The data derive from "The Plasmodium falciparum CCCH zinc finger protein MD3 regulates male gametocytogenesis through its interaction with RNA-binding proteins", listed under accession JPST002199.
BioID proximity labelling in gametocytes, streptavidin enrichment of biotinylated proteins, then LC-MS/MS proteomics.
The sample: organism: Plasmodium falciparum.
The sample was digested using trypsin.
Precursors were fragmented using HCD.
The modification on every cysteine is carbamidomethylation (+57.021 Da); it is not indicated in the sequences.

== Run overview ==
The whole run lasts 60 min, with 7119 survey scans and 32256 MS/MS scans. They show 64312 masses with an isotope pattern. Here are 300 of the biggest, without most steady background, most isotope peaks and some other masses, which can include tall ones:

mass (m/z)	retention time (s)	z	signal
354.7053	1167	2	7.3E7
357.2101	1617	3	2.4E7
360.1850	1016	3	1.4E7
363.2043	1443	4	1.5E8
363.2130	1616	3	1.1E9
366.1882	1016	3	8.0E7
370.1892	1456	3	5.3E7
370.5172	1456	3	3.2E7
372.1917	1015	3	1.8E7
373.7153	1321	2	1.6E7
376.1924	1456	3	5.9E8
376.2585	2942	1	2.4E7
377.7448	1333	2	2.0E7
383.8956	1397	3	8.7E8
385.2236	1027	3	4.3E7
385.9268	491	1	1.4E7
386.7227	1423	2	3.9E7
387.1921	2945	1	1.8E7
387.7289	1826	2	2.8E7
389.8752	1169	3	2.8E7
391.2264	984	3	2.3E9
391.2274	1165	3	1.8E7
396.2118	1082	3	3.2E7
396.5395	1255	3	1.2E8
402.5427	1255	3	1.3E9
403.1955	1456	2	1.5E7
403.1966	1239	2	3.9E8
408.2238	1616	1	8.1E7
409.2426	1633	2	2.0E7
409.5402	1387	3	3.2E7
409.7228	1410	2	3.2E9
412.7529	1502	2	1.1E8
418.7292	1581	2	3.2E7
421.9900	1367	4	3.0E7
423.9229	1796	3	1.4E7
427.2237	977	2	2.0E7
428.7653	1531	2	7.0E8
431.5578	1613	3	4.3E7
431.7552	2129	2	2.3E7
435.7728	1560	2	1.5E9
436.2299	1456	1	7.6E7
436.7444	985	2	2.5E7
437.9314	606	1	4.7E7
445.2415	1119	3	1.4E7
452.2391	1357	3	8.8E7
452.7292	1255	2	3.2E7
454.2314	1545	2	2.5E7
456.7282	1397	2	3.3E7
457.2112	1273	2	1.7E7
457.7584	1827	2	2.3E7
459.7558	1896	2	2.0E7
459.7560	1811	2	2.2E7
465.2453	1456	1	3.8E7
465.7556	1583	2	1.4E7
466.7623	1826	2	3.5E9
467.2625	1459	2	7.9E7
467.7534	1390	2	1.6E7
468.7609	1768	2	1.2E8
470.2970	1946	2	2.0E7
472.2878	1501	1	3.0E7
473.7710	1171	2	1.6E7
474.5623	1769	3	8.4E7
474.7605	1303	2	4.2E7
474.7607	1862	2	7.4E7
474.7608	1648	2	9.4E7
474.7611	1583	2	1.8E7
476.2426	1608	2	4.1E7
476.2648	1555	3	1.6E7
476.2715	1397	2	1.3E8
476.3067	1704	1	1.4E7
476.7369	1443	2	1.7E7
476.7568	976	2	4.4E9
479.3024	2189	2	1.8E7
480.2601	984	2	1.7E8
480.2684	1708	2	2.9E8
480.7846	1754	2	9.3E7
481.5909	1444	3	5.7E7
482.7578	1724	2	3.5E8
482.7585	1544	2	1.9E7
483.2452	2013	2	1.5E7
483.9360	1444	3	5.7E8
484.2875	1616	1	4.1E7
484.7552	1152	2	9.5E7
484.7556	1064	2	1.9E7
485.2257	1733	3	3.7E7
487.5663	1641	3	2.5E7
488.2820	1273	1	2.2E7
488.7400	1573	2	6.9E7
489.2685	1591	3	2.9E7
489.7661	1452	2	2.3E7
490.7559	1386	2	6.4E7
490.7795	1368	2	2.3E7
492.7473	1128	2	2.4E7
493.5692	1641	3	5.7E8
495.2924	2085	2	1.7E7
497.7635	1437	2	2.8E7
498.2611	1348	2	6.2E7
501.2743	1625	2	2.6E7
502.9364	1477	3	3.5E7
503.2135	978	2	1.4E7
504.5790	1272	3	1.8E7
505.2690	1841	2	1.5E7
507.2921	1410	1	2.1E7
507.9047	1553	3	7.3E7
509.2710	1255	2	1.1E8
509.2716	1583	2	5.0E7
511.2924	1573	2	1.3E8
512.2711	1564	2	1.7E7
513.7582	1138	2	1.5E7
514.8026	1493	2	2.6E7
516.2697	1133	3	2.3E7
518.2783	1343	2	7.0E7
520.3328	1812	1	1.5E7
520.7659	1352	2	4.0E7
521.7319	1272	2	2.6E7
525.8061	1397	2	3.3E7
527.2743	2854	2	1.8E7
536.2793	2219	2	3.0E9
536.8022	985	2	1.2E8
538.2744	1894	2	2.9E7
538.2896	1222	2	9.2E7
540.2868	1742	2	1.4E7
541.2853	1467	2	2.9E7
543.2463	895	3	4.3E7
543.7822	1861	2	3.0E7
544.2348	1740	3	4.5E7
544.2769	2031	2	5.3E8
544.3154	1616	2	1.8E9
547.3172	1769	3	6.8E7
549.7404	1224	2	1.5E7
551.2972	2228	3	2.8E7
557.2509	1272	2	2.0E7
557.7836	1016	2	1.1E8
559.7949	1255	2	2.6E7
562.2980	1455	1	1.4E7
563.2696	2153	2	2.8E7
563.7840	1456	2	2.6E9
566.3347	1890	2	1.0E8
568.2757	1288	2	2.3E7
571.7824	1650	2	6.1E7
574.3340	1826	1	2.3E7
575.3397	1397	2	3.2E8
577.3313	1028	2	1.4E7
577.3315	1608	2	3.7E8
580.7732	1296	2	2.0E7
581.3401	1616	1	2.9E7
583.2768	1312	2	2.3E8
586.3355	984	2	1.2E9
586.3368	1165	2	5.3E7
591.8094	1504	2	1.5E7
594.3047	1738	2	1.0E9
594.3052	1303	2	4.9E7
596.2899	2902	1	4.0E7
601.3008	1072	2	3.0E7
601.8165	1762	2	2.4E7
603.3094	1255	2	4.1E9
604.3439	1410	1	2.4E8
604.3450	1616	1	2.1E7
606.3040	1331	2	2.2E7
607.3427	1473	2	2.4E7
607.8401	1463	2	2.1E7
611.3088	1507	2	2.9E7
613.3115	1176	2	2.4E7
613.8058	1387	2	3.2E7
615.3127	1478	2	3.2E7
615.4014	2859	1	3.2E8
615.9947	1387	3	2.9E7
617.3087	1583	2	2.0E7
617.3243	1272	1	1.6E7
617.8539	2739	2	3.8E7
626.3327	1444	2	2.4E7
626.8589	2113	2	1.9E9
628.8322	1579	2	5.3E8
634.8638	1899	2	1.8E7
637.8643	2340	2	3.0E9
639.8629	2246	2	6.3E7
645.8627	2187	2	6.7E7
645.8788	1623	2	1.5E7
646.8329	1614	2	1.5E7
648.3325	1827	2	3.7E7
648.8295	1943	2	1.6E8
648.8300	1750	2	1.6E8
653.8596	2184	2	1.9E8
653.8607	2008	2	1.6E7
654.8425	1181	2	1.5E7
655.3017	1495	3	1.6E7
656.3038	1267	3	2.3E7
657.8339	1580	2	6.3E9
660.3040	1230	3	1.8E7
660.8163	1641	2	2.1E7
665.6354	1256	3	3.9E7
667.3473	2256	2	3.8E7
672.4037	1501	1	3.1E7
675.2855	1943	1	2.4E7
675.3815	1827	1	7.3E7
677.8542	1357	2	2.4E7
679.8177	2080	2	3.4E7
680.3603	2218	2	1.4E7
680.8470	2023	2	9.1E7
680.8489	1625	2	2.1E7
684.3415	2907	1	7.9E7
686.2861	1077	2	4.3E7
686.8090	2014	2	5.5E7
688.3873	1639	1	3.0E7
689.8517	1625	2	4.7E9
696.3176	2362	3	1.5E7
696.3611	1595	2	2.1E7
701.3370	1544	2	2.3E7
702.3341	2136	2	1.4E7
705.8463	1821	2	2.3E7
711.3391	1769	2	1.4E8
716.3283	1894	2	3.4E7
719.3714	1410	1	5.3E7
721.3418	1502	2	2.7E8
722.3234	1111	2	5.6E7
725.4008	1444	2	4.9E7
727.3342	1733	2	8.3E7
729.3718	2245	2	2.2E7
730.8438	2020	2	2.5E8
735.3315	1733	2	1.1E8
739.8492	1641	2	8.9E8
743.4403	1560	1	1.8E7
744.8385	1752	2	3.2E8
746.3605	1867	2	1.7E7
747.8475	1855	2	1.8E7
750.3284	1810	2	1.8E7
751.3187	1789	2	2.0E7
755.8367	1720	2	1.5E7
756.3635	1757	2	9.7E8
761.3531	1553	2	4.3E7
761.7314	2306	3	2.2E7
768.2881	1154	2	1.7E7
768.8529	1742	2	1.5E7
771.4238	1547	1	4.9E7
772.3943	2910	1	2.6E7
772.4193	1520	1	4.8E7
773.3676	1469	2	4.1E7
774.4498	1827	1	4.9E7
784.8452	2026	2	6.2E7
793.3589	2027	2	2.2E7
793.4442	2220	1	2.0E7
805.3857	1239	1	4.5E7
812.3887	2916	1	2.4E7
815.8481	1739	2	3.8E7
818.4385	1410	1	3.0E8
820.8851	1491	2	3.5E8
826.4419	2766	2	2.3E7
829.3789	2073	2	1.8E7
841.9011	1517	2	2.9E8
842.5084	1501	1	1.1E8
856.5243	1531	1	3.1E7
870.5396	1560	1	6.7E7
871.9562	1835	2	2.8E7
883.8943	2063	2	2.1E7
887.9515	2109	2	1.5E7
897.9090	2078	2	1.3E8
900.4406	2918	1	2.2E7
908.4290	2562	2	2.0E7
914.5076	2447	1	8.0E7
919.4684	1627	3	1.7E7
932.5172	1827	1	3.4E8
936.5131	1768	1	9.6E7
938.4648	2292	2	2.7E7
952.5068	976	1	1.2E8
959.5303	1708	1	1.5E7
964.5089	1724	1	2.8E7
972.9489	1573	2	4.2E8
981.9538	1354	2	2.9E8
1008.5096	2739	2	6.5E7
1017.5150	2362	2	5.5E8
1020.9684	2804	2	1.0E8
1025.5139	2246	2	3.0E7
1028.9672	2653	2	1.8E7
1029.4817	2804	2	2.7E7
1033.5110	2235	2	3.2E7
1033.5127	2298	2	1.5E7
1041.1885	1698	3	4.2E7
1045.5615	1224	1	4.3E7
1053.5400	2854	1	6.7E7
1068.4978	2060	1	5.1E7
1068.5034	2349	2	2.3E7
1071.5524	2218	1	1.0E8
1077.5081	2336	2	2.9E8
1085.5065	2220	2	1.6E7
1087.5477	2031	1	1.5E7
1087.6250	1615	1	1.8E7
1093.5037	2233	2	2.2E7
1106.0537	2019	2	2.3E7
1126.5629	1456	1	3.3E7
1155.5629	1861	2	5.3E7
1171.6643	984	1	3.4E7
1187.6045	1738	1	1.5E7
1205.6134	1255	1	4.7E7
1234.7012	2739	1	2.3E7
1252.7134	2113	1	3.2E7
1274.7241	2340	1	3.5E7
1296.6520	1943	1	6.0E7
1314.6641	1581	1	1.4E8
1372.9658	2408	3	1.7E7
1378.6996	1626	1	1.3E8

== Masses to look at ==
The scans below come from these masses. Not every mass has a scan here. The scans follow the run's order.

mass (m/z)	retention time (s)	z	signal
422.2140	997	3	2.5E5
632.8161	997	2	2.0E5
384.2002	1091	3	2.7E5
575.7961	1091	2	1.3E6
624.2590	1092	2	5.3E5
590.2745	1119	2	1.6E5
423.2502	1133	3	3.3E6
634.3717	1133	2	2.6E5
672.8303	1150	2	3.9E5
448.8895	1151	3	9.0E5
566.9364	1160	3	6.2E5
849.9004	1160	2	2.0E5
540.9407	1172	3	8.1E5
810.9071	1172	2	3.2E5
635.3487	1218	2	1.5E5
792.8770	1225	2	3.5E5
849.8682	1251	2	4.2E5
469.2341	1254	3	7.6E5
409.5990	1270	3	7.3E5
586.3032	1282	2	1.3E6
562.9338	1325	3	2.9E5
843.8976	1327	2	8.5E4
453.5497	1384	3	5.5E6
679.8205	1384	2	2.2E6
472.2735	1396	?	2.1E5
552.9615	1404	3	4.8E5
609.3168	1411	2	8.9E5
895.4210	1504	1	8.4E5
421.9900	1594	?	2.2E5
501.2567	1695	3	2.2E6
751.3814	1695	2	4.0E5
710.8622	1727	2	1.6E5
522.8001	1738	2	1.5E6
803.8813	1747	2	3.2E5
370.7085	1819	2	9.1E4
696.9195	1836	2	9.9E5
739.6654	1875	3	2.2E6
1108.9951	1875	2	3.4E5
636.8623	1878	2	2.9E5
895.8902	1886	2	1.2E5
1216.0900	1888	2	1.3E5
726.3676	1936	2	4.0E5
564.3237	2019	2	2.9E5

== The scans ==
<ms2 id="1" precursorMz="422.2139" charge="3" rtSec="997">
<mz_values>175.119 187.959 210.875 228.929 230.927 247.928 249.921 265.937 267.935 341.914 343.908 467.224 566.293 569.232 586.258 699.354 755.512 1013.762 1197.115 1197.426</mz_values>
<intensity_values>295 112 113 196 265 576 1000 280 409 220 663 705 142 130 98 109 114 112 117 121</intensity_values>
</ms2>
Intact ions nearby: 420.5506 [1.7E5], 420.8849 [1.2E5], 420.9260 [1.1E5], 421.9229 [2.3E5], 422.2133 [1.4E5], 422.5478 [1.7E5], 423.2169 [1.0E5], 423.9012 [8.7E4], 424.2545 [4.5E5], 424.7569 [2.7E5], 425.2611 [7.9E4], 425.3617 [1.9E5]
Interpretation: NNNKDIVYER - 90%
Fragment annotation: [(467.224, "y3+"), (175.119, "y1+"), (566.293, "y4+"), (569.232, "b5-NH3+"), (586.258, "b5+")]

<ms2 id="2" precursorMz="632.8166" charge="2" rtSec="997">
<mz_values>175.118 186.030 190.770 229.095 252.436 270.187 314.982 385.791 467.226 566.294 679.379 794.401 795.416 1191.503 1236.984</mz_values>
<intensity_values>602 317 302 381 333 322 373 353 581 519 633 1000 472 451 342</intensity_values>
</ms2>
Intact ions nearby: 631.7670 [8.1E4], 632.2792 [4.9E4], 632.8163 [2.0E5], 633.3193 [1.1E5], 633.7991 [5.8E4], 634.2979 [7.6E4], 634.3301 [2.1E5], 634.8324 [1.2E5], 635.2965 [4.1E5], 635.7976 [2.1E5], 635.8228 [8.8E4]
The same neutral mass as scan 1, in a different charge state and at about the same time. The peaks in common include scan 1's y1+, y3+ and y4+.
Interpretation: NNNKDIVYER - 99%
Fragment annotation: [(794.401, "y6+"), (679.379, "y5+"), (175.118, "y1+"), (467.226, "y3+"), (566.294, "y4+"), (229.095, "b2+")]

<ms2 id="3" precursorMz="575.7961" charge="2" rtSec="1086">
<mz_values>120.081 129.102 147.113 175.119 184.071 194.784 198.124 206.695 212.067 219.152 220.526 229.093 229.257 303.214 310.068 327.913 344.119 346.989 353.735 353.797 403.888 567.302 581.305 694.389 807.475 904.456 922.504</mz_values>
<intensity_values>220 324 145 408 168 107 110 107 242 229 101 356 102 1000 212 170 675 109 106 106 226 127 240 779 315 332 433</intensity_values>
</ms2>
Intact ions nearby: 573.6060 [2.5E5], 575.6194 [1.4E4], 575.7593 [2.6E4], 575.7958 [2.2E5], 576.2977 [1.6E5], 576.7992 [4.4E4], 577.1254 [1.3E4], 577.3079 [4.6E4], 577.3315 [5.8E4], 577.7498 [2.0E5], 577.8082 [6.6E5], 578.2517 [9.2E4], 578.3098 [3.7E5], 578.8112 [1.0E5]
Interpretation: NNDIIYDKR - 99%
Fragment annotation: [(303.214, "y2+"), (694.389, "y5+"), (344.119, "b3+"), (922.504, "y7+"), (175.119, "y1+"), (229.093, "b2+"), (807.475, "y6+"), (212.067, "b2-NH3+"), (581.305, "y4+")]

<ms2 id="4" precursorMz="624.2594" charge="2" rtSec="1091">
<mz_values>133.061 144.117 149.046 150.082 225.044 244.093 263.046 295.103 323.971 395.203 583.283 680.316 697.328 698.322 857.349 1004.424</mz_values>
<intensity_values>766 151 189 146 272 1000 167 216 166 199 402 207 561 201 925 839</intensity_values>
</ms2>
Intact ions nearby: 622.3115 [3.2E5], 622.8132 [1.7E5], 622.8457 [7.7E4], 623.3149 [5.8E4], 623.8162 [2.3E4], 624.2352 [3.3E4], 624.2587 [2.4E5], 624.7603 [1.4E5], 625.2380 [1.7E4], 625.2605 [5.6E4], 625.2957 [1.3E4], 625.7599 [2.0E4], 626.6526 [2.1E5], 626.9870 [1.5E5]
Interpretation: DQFCNSTYGR - 99%
Fragment annotation: [(244.093, "b2+"), (857.349, "y7+"), (1004.424, "y8+"), (697.328, "y6+"), (583.283, "y5+"), (395.203, "y3+")]

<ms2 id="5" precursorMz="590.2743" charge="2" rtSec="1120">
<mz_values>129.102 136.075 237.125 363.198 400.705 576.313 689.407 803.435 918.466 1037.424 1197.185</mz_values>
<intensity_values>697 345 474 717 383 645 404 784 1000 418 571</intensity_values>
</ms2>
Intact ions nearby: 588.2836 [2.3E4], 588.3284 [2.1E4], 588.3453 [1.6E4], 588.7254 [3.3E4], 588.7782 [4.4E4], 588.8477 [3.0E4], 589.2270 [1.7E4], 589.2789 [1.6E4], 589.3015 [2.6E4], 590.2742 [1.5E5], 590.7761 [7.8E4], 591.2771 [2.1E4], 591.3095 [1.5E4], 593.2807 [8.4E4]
Interpretation: TCDNLNVTSR - 99%
Fragment annotation: [(918.466, "y8+"), (803.435, "y7+"), (363.198, "y3+"), (576.313, "y5+"), (689.407, "y6+")]

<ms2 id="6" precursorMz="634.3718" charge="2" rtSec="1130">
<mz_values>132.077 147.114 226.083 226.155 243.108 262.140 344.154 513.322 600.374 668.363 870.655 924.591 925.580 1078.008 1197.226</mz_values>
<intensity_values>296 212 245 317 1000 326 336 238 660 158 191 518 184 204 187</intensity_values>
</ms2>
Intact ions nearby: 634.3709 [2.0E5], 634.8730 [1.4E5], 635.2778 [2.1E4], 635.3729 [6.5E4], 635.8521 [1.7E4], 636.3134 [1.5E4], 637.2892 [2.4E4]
Interpretation: NQTPKVPKLDK - 99%
Fragment annotation: [(243.108, "b2+"), (600.374, "y5+"), (924.591, "y8+"), (344.154, "b3+"), (262.140, "y2+"), (226.155, "internal-PK"), (226.083, "b2-NH3+"), (513.322, "y9++"), (147.114, "y1+"), (668.363, "b6+")]

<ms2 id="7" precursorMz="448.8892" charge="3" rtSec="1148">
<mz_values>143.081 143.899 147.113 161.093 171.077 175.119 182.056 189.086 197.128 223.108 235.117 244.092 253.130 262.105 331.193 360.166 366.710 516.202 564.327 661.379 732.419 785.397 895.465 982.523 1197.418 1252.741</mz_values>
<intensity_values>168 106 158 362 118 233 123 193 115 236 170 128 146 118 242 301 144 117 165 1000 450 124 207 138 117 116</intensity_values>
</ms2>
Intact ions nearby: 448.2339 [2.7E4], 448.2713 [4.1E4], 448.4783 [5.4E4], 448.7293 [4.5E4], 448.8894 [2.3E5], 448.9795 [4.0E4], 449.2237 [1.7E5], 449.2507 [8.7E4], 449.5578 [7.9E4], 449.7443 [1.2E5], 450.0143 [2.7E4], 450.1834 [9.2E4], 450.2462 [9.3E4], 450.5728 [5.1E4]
Interpretation: TSSSSYAPNFKR - 99%
Fragment annotation: [(661.379, "y5+"), (732.419, "y6+"), (161.093, "a2+"), (331.193, "y5++"), (175.119, "y1+"), (895.465, "y7+"), (189.086, "b2+"), (564.327, "y4+"), (366.710, "y6++"), (982.523, "y8+"), (244.092, "internal-SSS-H2O"), (171.077, "b2-H2O+"), (262.105, "internal-SSS")]

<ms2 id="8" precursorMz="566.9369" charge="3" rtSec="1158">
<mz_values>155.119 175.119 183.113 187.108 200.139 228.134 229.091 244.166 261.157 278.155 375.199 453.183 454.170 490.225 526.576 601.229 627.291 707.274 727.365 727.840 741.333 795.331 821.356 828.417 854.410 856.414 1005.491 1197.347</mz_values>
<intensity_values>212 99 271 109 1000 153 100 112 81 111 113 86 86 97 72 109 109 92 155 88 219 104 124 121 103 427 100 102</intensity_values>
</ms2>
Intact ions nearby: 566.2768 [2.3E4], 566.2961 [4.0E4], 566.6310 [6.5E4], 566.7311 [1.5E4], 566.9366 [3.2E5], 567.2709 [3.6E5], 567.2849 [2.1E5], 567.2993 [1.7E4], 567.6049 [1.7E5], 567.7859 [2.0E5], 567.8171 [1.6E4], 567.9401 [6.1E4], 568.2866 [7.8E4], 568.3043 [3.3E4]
Interpretation: NIQNNNFINHDNNK - 99%
Fragment annotation: [(200.139, "a2+"), (741.333, "y6+"), (228.134, "b2+"), (375.199, "y3+"), (627.291, "y5+"), (854.410, "y7+"), (490.225, "y4+"), (261.157, "y2+")]

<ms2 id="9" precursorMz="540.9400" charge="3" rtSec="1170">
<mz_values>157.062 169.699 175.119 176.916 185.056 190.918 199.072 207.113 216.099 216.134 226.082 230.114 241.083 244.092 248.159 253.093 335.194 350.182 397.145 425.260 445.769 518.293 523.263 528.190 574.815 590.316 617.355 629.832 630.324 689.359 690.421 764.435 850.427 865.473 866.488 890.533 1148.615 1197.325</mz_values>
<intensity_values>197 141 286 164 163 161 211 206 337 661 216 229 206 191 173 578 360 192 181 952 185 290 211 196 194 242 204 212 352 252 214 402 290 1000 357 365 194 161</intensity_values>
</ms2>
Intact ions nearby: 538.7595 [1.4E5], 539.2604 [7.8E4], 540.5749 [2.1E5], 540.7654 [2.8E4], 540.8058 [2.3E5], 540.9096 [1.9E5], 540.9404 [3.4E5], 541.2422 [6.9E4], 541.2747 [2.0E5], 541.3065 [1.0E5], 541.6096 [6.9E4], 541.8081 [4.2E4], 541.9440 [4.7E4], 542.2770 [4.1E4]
Interpretation: NETQEESLNKLSTK - 90%
Fragment annotation: [(890.533, "y8+"), (335.194, "y3+"), (630.324, "y11-NH3++"), (216.099, "a2+"), (689.359, "y12++"), (226.082, "b2-H2O+"), (690.421, "y6+"), (629.832, "y11-H2O++"), (574.815, "y10++"), (1148.615, "y10+"), (244.092, "b2+"), (445.769, "y8++"), (248.159, "y2+")]
Likely interfering peptide: DHSGMNQPYIDSQK [z=3] - b2+ 253.093, b4+ 397.145, b5+ 528.190, y5+ 590.316, y7+ 850.427

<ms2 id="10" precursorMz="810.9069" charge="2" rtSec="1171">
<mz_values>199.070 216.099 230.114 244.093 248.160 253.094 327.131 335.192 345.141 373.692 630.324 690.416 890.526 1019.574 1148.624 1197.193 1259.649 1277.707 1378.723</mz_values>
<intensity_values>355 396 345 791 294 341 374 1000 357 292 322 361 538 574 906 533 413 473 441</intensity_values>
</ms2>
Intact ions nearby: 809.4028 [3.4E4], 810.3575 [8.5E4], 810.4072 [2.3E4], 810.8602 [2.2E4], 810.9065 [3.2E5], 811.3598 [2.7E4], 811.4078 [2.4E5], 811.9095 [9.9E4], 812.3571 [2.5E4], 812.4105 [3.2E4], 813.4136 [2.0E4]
The same neutral mass as scan 9, in a different charge state and at about the same time. Shared peaks include that scan's b2+, y2+, y3+, y6+, y8+ and y10+.
Interpretation: NETQEESLNKLSTK - 99%
Fragment annotation: [(335.192, "y3+"), (1148.624, "y10+"), (244.093, "b2+"), (1019.574, "y9+"), (890.526, "y8+"), (1259.649, "y11-NH3+"), (216.099, "a2+"), (327.131, "b3-H2O+"), (690.416, "y6+"), (345.141, "b3+"), (230.114, "internal-TQ"), (630.324, "y11-NH3++"), (248.160, "y2+")]

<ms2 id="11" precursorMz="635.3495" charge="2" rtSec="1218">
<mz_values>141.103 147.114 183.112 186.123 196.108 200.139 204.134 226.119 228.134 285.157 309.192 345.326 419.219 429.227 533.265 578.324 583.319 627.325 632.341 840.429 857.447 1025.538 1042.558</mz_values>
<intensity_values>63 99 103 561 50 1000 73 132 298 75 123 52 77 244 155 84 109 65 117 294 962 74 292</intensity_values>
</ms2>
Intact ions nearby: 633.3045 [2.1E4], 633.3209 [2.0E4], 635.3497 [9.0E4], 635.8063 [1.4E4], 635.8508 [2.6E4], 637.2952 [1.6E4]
Interpretation: NIGKPQVNTNGK - 99%
Fragment annotation: [(200.139, "a2+"), (857.447, "y8+"), (186.123, "y2-H2O+"), (228.134, "b2+"), (840.429, "y8-NH3+"), (1042.558, "y10+"), (429.227, "y8++"), (533.265, "y5+"), (226.119, "internal-PQ"), (632.341, "y6+"), (147.114, "y1+"), (578.324, "y11++"), (419.219, "y4+"), (285.157, "b3+"), (1025.538, "y10-NH3+"), (204.134, "y2+")]

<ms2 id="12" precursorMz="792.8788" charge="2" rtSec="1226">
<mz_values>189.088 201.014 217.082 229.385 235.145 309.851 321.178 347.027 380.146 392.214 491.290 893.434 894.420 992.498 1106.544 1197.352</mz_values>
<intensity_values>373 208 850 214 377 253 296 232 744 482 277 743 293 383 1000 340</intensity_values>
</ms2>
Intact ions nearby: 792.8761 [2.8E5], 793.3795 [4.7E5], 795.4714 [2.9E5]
Interpretation: SEYVNVNNSSVASSK - 99%
Fragment annotation: [(1106.544, "y11+"), (217.082, "b2+"), (380.146, "b3+"), (893.434, "y9+"), (392.214, "y4+"), (992.498, "y10+"), (189.088, "a2+"), (321.178, "y3+")]

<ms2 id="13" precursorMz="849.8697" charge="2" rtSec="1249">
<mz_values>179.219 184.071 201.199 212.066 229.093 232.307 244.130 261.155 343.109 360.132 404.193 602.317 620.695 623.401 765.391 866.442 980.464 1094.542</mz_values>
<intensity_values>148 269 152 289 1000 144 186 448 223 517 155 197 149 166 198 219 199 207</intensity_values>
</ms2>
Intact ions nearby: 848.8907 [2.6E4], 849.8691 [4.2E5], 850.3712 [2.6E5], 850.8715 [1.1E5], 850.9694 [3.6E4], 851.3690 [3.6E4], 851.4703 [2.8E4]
Interpretation: NNMMNNNTYNNINK - 99%
Fragment annotation: [(229.093, "b2+"), (360.132, "b3+"), (261.155, "y2+"), (212.066, "b2-NH3+"), (343.109, "b3-NH3+"), (866.442, "y7+"), (1094.542, "y9+"), (980.464, "y8+"), (765.391, "y6+"), (602.317, "y5+"), (244.130, "y2-NH3+")]

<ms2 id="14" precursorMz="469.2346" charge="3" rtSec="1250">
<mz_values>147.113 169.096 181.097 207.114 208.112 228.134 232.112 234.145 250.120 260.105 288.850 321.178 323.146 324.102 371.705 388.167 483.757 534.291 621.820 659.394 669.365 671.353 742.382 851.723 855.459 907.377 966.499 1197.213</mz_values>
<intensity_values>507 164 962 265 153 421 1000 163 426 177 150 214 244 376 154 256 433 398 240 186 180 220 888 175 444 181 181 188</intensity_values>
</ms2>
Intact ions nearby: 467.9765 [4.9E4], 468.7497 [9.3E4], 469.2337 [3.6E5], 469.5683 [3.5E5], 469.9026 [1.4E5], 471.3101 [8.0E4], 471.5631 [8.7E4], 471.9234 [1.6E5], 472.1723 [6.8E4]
Interpretation: YCVQIAHNVSSK - 99%
Fragment annotation: [(232.112, "internal-CV-CO"), (742.382, "y7+"), (147.113, "y1+"), (855.459, "y8+"), (483.757, "y9-NH3++"), (228.134, "internal-VQ"), (534.291, "y5+"), (324.102, "b2+"), (388.167, "internal-CVQ"), (323.146, "internal-AHN"), (621.820, "y11++"), (671.353, "y6+"), (321.178, "y3+"), (966.499, "y9-NH3+"), (260.105, "internal-CV"), (234.145, "y2+")]

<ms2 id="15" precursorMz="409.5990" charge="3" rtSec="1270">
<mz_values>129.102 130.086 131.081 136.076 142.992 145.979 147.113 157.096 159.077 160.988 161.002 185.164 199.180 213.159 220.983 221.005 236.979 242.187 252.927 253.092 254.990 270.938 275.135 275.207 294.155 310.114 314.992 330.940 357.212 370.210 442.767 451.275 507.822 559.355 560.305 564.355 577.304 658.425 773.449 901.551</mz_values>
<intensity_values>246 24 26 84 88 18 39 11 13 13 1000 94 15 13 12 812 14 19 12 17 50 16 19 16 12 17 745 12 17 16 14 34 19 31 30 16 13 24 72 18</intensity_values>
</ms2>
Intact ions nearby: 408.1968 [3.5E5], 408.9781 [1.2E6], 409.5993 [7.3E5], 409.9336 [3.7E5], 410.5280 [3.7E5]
Interpretation: VILKDVGNIKK - 90%
Fragment annotation: [(129.102, "y1-H2O+"), (185.164, "a2+"), (773.449, "y7+"), (147.113, "y1+"), (451.275, "y8++"), (559.355, "y5+"), (130.086, "y1-NH3+"), (658.425, "y6+"), (507.822, "y9++"), (901.551, "y8+"), (564.355, "y10++"), (275.207, "y2+"), (442.767, "y8-NH3++"), (213.159, "b2+")]

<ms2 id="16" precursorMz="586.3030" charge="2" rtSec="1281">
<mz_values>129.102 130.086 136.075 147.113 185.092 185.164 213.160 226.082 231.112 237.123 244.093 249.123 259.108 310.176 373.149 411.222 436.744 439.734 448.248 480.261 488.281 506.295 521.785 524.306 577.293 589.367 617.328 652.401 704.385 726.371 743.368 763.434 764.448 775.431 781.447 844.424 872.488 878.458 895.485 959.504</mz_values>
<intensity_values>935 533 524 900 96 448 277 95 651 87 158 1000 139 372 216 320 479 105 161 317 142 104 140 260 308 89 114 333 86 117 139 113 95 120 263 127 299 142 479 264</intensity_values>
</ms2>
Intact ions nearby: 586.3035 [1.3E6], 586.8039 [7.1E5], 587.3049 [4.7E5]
Interpretation: EFNEKLTYK - 99%
Fragment annotation: [(249.123, "a2+"), (129.102, "y1-H2O+"), (147.113, "y1+"), (130.086, "y1-NH3+"), (136.075, "imm Y"), (895.485, "y7+"), (310.176, "y2+"), (652.401, "y5+"), (411.222, "y3+"), (577.293, "precursor-H2O++"), (781.447, "y6+"), (524.306, "y4+"), (373.149, "b3-H2O+"), (448.248, "y7++"), (244.093, "internal-NE"), (878.458, "y7-NH3+"), (521.785, "y8++"), (259.108, "b2-H2O+"), (743.368, "b6-H2O+"), (844.424, "b7-H2O+"), (763.434, "y6-H2O+"), (439.734, "y7-NH3++"), (506.295, "y4-H2O+"), (226.082, "internal-NE-H2O")]

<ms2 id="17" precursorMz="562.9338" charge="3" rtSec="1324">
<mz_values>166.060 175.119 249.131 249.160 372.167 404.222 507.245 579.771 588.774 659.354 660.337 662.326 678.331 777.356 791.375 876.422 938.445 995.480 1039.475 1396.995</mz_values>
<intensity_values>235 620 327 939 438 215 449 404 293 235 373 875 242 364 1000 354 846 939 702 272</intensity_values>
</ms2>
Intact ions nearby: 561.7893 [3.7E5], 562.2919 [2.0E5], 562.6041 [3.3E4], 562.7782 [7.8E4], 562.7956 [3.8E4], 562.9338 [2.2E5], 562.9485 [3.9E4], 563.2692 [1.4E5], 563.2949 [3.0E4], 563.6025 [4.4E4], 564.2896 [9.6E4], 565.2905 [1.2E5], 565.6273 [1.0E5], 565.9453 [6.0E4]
Interpretation: LYAYHTFNGSEQTR - 90%
Fragment annotation: [(791.375, "y7+"), (249.160, "a2+"), (938.445, "y8+"), (1039.475, "y9+"), (175.119, "y1+"), (372.167, "internal-AYH"), (579.771, "y10-H2O++"), (588.774, "y10++"), (404.222, "y3+")]

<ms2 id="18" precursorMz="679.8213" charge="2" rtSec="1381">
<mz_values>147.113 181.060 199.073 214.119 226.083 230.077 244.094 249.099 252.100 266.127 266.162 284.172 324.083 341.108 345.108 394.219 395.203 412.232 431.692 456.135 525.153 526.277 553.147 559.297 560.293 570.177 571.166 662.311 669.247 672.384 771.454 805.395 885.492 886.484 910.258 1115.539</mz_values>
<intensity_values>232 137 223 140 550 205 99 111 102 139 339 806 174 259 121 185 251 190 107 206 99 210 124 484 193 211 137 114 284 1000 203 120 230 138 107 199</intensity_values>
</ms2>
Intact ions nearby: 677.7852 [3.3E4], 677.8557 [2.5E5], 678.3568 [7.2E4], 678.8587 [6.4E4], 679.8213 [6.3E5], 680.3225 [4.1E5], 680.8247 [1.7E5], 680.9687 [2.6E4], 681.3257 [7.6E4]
Interpretation: ENDDNVLFQHK - 99%
Fragment annotation: [(672.384, "y5+"), (284.172, "y2+"), (226.083, "b2-H2O+"), (559.297, "y4+"), (266.162, "y2-H2O+"), (669.247, "b6-H2O+"), (341.108, "b3-H2O+"), (395.203, "y3-NH3+"), (147.113, "y1+"), (885.492, "y7+"), (570.177, "b5-H2O+"), (526.277, "internal-LFQH"), (456.135, "b4-H2O+"), (230.077, "internal-ND"), (771.454, "y6+"), (1115.539, "y9+"), (412.232, "y3+"), (394.219, "y3-H2O+"), (214.119, "internal-NV"), (266.127, "internal-QH"), (571.166, "b5-NH3+"), (244.094, "b2+")]

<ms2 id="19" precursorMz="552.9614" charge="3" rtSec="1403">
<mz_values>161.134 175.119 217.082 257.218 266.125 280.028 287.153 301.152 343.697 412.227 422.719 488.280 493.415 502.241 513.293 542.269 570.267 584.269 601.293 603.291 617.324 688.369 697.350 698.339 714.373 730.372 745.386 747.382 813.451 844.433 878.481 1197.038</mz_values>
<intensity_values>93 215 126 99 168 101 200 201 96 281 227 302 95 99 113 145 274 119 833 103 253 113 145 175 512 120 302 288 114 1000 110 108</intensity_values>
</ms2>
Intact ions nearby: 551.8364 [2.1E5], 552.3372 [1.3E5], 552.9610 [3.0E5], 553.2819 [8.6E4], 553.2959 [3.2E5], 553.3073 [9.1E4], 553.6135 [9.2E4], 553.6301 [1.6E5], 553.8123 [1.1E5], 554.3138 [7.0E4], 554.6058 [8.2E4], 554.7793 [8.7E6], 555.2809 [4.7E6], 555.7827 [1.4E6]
Interpretation: GDKSNVLVPSTFHQK - 90%
Fragment annotation: [(844.433, "y7+"), (601.293, "b6+"), (714.373, "b7+"), (747.382, "y6+"), (412.227, "y3+"), (570.267, "internal-PSTFH"), (422.719, "y7++"), (301.152, "b3+"), (266.125, "internal-HQ"), (542.269, "y4-NH3+"), (697.350, "b7-NH3+"), (584.269, "b6-NH3+"), (813.451, "b8+")]

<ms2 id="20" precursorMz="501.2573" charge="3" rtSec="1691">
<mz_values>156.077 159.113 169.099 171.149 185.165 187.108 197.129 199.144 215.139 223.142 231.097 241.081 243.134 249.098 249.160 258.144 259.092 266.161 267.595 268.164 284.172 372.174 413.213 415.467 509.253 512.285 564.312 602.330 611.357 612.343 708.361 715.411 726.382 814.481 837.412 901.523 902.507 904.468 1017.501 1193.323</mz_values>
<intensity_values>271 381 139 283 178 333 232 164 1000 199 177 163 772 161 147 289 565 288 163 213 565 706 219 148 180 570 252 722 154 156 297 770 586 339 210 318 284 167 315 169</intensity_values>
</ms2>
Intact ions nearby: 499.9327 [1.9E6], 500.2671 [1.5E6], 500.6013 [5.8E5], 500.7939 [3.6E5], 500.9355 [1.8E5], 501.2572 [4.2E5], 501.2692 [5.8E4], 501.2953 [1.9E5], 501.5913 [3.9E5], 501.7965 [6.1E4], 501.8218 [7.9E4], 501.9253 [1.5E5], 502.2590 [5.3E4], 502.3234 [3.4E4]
Interpretation: IEELYQDVVEHK - 99%
Fragment annotation: [(215.139, "a2+"), (243.134, "b2+"), (372.174, "b3+"), (726.382, "y6+"), (512.285, "y4+"), (259.092, "internal-EE"), (284.172, "y2+"), (1017.501, "y8+"), (708.361, "y6-H2O+"), (266.161, "y2-H2O+"), (171.149, "internal-VV-CO"), (413.213, "y3+"), (837.412, "y7-NH3+"), (509.253, "y8++"), (231.097, "internal-EE-CO"), (199.144, "internal-VV"), (241.081, "internal-EE-H2O"), (611.357, "y5+")]

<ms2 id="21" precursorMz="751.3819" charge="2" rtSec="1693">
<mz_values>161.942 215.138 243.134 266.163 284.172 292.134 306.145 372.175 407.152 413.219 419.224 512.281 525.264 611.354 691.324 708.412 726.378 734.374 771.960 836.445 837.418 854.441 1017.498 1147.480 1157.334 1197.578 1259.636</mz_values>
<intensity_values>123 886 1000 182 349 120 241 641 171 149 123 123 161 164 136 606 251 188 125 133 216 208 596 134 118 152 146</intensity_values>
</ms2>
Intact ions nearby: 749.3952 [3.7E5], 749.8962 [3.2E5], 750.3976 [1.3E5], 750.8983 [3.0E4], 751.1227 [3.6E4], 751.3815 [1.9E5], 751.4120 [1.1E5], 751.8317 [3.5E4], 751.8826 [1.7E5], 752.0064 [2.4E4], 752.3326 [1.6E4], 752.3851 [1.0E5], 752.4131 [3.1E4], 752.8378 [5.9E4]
Same neutral mass as scan 20, in a different charge state and at about the same time. Shared peaks include that scan's b2+, b3+, y2+, y3+, y4+, y5+, y6+ and y8+.
Interpretation: IEELYQDVVEHK - 99%
Fragment annotation: [(243.134, "b2+"), (215.138, "a2+"), (372.175, "b3+"), (1017.498, "y8+"), (284.172, "y2+"), (726.378, "y6+"), (837.418, "y7-NH3+"), (854.441, "y7+"), (266.163, "y2-H2O+"), (611.354, "y5+"), (413.219, "y3+"), (1259.636, "y10+"), (512.281, "y4+")]

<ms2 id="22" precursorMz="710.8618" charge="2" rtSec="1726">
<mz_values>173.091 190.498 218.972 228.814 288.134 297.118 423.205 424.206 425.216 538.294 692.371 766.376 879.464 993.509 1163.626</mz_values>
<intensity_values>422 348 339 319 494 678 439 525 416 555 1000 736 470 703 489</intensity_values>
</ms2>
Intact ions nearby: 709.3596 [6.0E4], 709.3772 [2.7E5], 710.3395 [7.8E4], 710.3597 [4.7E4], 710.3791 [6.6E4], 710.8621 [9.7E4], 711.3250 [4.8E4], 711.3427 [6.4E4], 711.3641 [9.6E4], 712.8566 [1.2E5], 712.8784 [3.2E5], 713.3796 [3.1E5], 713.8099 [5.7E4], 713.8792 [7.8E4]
Interpretation: EQGLNITNVYNR - 90%
Fragment annotation: [(766.376, "y6+"), (993.509, "y8+"), (297.118, "b3-H2O+"), (1163.626, "y10+"), (879.464, "y7+")]

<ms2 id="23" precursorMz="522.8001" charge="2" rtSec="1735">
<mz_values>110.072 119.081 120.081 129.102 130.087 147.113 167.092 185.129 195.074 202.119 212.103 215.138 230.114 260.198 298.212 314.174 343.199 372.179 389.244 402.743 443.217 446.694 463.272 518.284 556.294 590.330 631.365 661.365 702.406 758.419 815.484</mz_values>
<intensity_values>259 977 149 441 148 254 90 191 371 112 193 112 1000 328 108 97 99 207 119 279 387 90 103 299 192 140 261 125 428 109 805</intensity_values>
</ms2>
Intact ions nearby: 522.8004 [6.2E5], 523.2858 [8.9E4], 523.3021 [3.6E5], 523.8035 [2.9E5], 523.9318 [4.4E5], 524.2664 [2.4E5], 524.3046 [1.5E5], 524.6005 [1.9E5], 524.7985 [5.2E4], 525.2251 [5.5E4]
Interpretation: TQLAIEEIK - 50% or TQLALEEIK - 50%
These differ only by I and L, which have the same mass.
Fragment annotation (top candidate): [(230.114, "b2+"), (815.484, "y7+"), (129.102, "y1-H2O+"), (702.406, "y6+"), (443.217, "internal-AIEE"), (260.198, "y2+"), (518.284, "y4+"), (631.365, "y5+"), (147.113, "y1+"), (372.179, "internal-IEE"), (212.103, "b2-H2O+"), (185.129, "internal-LA"), (130.087, "y1-NH3+"), (389.244, "y3+"), (202.119, "a2+"), (298.212, "internal-LAI"), (463.272, "y8-H2O++"), (343.199, "b3+"), (314.174, "internal-AIE")]

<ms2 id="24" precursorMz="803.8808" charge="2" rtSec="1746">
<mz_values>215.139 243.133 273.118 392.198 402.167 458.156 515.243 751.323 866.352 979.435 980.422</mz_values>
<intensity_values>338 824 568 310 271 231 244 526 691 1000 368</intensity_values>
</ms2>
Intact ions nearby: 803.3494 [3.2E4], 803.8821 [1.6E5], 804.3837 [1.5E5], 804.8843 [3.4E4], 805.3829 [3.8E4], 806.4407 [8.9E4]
Interpretation: IESGQIIDNMNNMK - 90%
Fragment annotation: [(979.435, "y8+"), (243.133, "b2+"), (866.352, "y7+"), (273.118, "internal-SGQ"), (751.323, "y6+"), (215.139, "a2+"), (392.198, "y3+"), (515.243, "b5+")]

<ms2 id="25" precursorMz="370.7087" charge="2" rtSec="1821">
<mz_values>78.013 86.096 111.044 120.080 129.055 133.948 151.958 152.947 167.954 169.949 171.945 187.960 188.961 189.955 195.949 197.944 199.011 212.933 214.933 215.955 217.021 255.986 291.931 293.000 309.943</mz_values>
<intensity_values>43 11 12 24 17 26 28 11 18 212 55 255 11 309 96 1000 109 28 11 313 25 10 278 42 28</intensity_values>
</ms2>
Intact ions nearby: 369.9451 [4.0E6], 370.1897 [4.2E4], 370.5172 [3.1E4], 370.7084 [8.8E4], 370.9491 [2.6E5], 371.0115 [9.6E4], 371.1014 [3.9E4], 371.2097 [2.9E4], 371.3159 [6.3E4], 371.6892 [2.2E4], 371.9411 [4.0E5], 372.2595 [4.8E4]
Interpretation: FGFGGKK - 40%
Fragment annotation: [(120.080, "imm F")]

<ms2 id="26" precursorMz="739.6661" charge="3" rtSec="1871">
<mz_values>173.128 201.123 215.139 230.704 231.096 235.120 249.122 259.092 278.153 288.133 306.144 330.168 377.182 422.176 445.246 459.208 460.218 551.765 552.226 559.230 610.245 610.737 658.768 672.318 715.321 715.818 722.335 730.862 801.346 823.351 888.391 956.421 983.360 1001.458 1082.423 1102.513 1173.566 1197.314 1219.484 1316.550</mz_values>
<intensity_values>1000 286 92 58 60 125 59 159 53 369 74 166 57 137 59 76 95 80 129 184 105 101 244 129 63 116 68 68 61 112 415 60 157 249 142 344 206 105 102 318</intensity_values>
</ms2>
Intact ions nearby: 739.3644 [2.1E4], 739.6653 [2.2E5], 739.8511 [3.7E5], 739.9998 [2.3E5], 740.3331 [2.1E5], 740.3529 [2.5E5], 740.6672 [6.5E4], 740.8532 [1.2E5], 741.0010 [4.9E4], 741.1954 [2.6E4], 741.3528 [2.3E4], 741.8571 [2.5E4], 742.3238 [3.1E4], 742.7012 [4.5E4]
Interpretation: SIEEITDLPHVDNSDNCMK - 99%
Fragment annotation: [(173.128, "a2+"), (1316.550, "y11+"), (201.123, "b2+"), (658.768, "y11++"), (330.168, "b3+"), (259.092, "internal-EE"), (983.360, "y8+"), (1082.423, "y9+"), (552.226, "y4+"), (235.120, "internal-PH"), (823.351, "y14++"), (610.245, "y10++"), (1219.484, "y10+"), (215.139, "internal-IT"), (459.208, "b4+"), (715.321, "y12++"), (231.096, "internal-EE-CO"), (278.153, "y2+")]
Likely interfering peptide: GTFATLSELHCDK [z=2] - b3+ 306.144, b4+ 377.182, y4+ 559.230, y5+ 672.318, y7+ 888.391, y9+ 1102.513

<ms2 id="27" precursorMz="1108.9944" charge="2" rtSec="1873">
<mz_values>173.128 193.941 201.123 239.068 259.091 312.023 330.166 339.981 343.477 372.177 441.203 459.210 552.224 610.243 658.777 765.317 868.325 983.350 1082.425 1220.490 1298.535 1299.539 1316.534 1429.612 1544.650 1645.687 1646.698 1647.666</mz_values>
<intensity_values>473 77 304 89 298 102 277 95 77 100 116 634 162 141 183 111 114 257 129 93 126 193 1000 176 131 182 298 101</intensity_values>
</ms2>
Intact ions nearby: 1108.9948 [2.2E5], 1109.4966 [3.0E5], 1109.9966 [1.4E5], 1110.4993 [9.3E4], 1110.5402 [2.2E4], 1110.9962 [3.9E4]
Same neutral mass as scan 26, in a different charge state and at about the same time. Shared peaks include that scan's b3+, b4+, y4+, y8+, y9+, y10++, y11+ and y11++.
Interpretation: SIEEITDLPHVDNSDNCMK - 99%
Fragment annotation: [(1316.534, "y11+"), (459.210, "b4+"), (173.128, "a2+"), (201.123, "b2+"), (259.091, "internal-EE"), (1646.698, "y14+ 13C"), (330.166, "b3+"), (983.350, "y8+"), (1299.539, "y11-H2O+ 13C"), (658.777, "y11++"), (1645.687, "y14+"), (1429.612, "y12+"), (552.224, "y4+"), (610.243, "y10++"), (1544.650, "y13+"), (1082.425, "y9+"), (1298.535, "y11-H2O+"), (441.203, "b4-H2O+"), (868.325, "y7+"), (372.177, "internal-IEE")]

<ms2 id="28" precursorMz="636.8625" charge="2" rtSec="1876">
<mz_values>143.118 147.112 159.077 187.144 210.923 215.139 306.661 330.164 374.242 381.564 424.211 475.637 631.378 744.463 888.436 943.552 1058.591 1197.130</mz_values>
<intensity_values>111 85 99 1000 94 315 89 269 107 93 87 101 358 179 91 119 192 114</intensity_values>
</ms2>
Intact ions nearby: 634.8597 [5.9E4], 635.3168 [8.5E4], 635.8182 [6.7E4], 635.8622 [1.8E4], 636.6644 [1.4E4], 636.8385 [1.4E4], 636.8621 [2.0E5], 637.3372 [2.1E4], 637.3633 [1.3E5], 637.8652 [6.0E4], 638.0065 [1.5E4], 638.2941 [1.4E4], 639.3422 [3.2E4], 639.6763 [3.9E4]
Interpretation: TLDAQLGSLQVK - 99%
Fragment annotation: [(187.144, "a2+"), (631.378, "y6+"), (215.139, "b2+"), (330.164, "b3+"), (1058.591, "y10+"), (744.463, "y7+"), (943.552, "y9+"), (374.242, "y3+"), (147.112, "y1+")]

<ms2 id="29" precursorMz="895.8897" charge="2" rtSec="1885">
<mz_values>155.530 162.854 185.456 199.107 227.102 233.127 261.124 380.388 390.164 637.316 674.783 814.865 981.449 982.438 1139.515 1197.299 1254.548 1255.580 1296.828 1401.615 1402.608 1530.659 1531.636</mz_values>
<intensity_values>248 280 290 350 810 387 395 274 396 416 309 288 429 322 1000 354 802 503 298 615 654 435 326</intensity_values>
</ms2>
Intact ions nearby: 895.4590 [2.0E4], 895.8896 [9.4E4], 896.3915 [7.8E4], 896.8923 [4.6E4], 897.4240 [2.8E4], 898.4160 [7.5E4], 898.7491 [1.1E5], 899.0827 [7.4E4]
Interpretation: YPEFDGTTNETMMVR - 90%
Fragment annotation: [(1139.515, "y10+"), (227.102, "internal-PE"), (1254.548, "y11+"), (1402.608, "y12+ 13C"), (1401.615, "y12+"), (1530.659, "y13+"), (981.449, "y8+"), (637.316, "y5+"), (390.164, "b3+"), (261.124, "b2+"), (233.127, "a2+"), (199.107, "internal-PE-CO")]

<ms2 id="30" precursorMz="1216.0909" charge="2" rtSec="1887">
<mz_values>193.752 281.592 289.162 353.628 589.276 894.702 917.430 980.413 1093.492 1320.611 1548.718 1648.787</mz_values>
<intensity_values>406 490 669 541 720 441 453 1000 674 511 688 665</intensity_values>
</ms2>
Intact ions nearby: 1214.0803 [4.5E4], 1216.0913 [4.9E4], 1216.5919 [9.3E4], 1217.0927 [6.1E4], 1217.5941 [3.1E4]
Interpretation: SGAINNNIVNNNLINNYNADNR - 90%
Fragment annotation: [(980.413, "y8+"), (589.276, "y5+"), (1548.718, "y13+"), (1093.492, "y9+"), (289.162, "y2+"), (1320.611, "y11+")]

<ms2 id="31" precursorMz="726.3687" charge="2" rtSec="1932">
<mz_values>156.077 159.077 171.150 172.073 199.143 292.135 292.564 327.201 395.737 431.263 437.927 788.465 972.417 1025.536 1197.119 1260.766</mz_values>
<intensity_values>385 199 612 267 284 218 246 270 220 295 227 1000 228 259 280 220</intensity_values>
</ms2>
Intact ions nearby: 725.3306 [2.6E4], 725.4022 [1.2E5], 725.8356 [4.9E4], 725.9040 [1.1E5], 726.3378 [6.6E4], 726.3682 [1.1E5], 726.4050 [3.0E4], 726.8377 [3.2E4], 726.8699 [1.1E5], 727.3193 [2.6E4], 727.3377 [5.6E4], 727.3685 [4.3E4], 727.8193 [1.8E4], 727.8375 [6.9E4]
Interpretation: GNYNNTPFLGNIK - 90%
Fragment annotation: [(788.465, "y7+"), (431.263, "y4+"), (172.073, "b2+")]

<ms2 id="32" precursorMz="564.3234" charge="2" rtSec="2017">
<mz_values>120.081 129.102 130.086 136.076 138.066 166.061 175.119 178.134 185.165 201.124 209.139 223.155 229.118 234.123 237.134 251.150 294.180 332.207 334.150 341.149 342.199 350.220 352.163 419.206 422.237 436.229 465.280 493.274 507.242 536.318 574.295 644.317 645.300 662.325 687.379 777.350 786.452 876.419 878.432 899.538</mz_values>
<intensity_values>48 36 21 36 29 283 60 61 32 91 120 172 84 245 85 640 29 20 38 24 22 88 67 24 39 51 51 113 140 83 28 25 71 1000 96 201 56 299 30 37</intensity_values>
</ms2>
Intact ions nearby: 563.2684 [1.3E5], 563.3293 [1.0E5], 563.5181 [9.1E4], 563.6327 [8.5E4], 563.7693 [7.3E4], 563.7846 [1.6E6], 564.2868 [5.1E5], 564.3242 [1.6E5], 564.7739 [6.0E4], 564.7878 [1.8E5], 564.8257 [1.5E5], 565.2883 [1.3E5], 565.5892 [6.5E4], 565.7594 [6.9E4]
Interpretation: DILVLNGEVR - 75%
Fragment annotation: [(687.379, "y6+"), (201.124, "a2+"), (229.118, "b2+"), (175.119, "y1+"), (786.452, "y7+"), (899.538, "y8+"), (574.295, "y5+"), (342.199, "b3+")]
Likely interfering peptide: LHVDPENFR [z=2] - b2+ 251.150, b3+ 350.220, y3+ 436.229, y5+ 662.325, y6+ 777.350, y7+ 876.419

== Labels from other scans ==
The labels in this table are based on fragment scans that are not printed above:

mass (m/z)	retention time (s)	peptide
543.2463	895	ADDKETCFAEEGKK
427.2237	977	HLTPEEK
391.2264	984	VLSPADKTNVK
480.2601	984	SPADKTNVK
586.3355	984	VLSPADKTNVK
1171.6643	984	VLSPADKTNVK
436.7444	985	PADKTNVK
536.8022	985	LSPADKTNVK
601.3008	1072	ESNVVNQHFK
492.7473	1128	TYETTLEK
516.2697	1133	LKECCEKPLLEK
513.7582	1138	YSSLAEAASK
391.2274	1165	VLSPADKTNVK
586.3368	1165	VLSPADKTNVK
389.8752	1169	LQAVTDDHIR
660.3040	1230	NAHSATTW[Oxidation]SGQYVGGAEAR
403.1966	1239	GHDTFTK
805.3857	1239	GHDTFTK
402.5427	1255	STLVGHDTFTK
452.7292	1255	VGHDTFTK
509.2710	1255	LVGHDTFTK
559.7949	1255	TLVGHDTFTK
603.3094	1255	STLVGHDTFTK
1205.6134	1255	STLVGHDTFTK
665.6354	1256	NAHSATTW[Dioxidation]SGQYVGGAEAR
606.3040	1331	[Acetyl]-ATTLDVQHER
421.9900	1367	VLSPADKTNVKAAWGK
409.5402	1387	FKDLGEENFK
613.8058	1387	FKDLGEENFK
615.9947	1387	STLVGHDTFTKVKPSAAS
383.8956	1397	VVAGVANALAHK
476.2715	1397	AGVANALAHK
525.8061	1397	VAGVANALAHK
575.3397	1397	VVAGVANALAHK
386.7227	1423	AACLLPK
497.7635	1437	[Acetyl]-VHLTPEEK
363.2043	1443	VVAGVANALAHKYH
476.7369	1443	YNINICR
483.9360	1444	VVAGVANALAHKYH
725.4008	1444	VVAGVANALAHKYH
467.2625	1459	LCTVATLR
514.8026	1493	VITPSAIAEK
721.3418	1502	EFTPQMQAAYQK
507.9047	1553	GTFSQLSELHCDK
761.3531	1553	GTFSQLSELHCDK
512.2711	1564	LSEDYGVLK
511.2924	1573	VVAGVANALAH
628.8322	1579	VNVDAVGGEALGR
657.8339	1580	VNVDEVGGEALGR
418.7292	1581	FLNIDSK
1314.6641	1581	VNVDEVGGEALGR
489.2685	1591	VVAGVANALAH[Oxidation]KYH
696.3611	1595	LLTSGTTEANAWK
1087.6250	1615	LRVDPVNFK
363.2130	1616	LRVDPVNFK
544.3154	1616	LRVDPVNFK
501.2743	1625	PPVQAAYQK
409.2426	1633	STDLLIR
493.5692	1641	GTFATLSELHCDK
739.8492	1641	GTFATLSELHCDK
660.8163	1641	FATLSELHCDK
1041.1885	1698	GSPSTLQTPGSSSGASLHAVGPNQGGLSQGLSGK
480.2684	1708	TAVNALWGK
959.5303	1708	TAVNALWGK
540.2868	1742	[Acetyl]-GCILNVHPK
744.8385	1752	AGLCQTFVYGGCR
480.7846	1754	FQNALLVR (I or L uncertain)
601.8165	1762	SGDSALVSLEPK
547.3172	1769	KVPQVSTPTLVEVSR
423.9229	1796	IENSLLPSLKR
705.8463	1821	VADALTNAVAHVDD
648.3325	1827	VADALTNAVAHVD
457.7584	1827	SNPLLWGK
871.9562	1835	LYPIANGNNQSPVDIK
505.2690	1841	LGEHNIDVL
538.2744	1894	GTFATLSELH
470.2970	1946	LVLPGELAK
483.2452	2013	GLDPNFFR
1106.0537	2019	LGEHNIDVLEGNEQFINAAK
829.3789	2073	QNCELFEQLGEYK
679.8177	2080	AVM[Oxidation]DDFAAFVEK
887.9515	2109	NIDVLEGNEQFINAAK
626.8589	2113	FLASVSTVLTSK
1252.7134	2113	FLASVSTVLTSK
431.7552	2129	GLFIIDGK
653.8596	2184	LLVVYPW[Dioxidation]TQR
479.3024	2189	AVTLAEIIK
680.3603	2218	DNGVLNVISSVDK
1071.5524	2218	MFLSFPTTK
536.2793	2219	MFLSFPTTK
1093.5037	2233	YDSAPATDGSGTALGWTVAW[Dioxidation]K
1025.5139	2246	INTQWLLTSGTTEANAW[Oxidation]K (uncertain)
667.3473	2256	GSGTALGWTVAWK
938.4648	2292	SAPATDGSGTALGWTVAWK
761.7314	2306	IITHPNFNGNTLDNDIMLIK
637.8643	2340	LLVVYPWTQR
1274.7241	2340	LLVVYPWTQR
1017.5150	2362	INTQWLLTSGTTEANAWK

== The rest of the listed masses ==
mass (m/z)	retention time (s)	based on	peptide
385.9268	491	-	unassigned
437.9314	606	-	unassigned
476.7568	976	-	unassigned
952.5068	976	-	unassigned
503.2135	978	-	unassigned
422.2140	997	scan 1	NNNKDIVYER
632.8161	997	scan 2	NNNKDIVYER
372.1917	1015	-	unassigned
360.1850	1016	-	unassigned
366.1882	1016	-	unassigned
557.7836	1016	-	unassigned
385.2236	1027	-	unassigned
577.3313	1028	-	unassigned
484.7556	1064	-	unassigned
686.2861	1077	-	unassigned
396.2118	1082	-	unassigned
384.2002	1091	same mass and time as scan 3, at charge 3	NNDIIYDKR
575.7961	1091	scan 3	NNDIIYDKR
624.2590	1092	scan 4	DQFCNSTYGR
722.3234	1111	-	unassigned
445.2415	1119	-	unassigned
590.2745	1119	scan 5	TCDNLNVTSR
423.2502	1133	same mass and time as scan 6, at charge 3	NQTPKVPKLDK
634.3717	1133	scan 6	NQTPKVPKLDK
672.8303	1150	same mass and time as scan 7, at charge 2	TSSSSYAPNFKR
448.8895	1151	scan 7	TSSSSYAPNFKR
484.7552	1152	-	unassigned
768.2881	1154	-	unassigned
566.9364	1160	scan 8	NIQNNNFINHDNNK
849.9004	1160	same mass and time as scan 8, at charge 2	NIQNNNFINHDNNK
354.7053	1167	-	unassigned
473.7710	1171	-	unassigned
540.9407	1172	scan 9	NETQEESLNKLSTK
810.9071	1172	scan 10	NETQEESLNKLSTK
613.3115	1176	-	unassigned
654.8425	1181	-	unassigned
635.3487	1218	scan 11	NIGKPQVNTNGK
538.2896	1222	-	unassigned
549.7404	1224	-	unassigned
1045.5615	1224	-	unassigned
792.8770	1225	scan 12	SEYVNVNNSSVASSK
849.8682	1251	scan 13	NNMMNNNTYNNINK
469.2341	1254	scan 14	YCVQIAHNVSSK
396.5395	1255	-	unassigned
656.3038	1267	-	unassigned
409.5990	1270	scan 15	VILKDVGNIKK
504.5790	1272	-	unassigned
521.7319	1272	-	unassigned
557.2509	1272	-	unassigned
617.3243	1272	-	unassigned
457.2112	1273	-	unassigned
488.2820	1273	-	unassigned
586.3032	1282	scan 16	EFNEKLTYK
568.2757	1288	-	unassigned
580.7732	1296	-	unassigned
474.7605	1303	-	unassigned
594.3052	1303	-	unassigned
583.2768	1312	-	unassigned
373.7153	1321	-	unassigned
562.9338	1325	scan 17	LYAYHTFNGSEQTR
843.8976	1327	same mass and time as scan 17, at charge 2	LYAYHTFNGSEQTR
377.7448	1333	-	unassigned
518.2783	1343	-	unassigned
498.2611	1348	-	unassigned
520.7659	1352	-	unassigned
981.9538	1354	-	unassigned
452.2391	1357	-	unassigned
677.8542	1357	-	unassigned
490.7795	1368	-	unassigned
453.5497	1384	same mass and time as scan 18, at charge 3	ENDDNVLFQHK
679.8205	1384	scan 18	ENDDNVLFQHK
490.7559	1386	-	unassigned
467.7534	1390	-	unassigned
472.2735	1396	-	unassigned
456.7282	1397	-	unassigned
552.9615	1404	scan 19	GDKSNVLVPSTFHQK
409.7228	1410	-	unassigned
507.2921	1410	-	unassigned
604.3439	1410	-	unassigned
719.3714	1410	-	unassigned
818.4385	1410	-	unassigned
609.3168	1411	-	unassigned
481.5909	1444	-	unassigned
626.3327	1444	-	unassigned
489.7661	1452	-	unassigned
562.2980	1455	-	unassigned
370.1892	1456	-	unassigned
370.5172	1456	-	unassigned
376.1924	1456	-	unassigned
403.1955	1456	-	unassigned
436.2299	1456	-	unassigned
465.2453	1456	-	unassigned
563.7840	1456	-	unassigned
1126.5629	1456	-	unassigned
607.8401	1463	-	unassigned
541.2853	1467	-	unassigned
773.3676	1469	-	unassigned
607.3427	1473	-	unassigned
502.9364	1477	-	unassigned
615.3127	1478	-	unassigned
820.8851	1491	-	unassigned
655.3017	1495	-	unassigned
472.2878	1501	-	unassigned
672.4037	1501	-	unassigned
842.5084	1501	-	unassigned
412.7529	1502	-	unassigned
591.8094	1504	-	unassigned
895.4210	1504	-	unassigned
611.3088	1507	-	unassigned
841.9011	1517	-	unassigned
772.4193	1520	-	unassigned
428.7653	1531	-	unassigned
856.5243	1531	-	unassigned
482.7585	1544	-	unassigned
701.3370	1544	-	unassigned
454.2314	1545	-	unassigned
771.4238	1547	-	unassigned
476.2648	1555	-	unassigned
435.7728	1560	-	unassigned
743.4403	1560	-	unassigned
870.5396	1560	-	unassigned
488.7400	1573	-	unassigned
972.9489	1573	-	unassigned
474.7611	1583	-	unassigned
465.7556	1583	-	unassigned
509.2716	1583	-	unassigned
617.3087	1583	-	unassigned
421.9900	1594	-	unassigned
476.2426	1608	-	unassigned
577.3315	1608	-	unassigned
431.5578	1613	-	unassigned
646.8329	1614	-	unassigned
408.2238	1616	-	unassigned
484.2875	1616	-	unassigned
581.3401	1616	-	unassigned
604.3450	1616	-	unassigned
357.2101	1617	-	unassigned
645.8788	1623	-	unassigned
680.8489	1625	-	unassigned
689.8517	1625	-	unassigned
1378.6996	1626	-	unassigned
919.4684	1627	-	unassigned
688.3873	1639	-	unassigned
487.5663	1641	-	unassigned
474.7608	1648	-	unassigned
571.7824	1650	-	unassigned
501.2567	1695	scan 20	IEELYQDVVEHK
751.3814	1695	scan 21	IEELYQDVVEHK
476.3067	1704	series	probably an ethoxylated polymer, one of a series 44.026 Da apart in neutral mass
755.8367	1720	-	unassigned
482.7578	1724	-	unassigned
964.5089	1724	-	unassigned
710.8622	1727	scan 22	EQGLNITNVYNR
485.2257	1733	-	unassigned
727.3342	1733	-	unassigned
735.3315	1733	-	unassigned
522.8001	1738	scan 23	TQLAIEEIK (I or L uncertain)
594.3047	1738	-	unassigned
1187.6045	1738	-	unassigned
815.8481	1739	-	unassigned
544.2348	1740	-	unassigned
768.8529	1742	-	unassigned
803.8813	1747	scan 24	IESGQIIDNMNNMK
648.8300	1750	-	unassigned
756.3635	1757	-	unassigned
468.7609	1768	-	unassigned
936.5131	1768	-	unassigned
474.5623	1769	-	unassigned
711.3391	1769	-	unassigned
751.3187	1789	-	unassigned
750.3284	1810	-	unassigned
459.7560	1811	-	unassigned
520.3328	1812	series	probably an ethoxylated polymer, one of a series 44.026 Da apart in neutral mass
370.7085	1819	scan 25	FGFGGKK (only a guess)
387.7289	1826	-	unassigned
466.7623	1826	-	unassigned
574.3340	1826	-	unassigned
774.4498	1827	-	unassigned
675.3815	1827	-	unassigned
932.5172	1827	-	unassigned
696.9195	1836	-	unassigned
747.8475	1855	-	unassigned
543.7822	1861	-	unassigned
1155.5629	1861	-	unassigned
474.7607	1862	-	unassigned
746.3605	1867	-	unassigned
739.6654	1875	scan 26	SIEEITDLPHVDNSDNCMK
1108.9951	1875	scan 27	SIEEITDLPHVDNSDNCMK
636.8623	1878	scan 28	TLDAQLGSLQVK
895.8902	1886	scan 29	YPEFDGTTNETMMVR
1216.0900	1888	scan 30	SGAINNNIVNNNLINNYNADNR
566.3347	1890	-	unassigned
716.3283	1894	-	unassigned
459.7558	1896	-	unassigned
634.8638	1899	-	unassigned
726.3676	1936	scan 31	GNYNNTPFLGNIK
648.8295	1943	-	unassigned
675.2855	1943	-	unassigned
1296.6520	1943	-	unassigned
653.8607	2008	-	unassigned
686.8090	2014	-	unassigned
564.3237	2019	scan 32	DILVLNGEVR (uncertain)
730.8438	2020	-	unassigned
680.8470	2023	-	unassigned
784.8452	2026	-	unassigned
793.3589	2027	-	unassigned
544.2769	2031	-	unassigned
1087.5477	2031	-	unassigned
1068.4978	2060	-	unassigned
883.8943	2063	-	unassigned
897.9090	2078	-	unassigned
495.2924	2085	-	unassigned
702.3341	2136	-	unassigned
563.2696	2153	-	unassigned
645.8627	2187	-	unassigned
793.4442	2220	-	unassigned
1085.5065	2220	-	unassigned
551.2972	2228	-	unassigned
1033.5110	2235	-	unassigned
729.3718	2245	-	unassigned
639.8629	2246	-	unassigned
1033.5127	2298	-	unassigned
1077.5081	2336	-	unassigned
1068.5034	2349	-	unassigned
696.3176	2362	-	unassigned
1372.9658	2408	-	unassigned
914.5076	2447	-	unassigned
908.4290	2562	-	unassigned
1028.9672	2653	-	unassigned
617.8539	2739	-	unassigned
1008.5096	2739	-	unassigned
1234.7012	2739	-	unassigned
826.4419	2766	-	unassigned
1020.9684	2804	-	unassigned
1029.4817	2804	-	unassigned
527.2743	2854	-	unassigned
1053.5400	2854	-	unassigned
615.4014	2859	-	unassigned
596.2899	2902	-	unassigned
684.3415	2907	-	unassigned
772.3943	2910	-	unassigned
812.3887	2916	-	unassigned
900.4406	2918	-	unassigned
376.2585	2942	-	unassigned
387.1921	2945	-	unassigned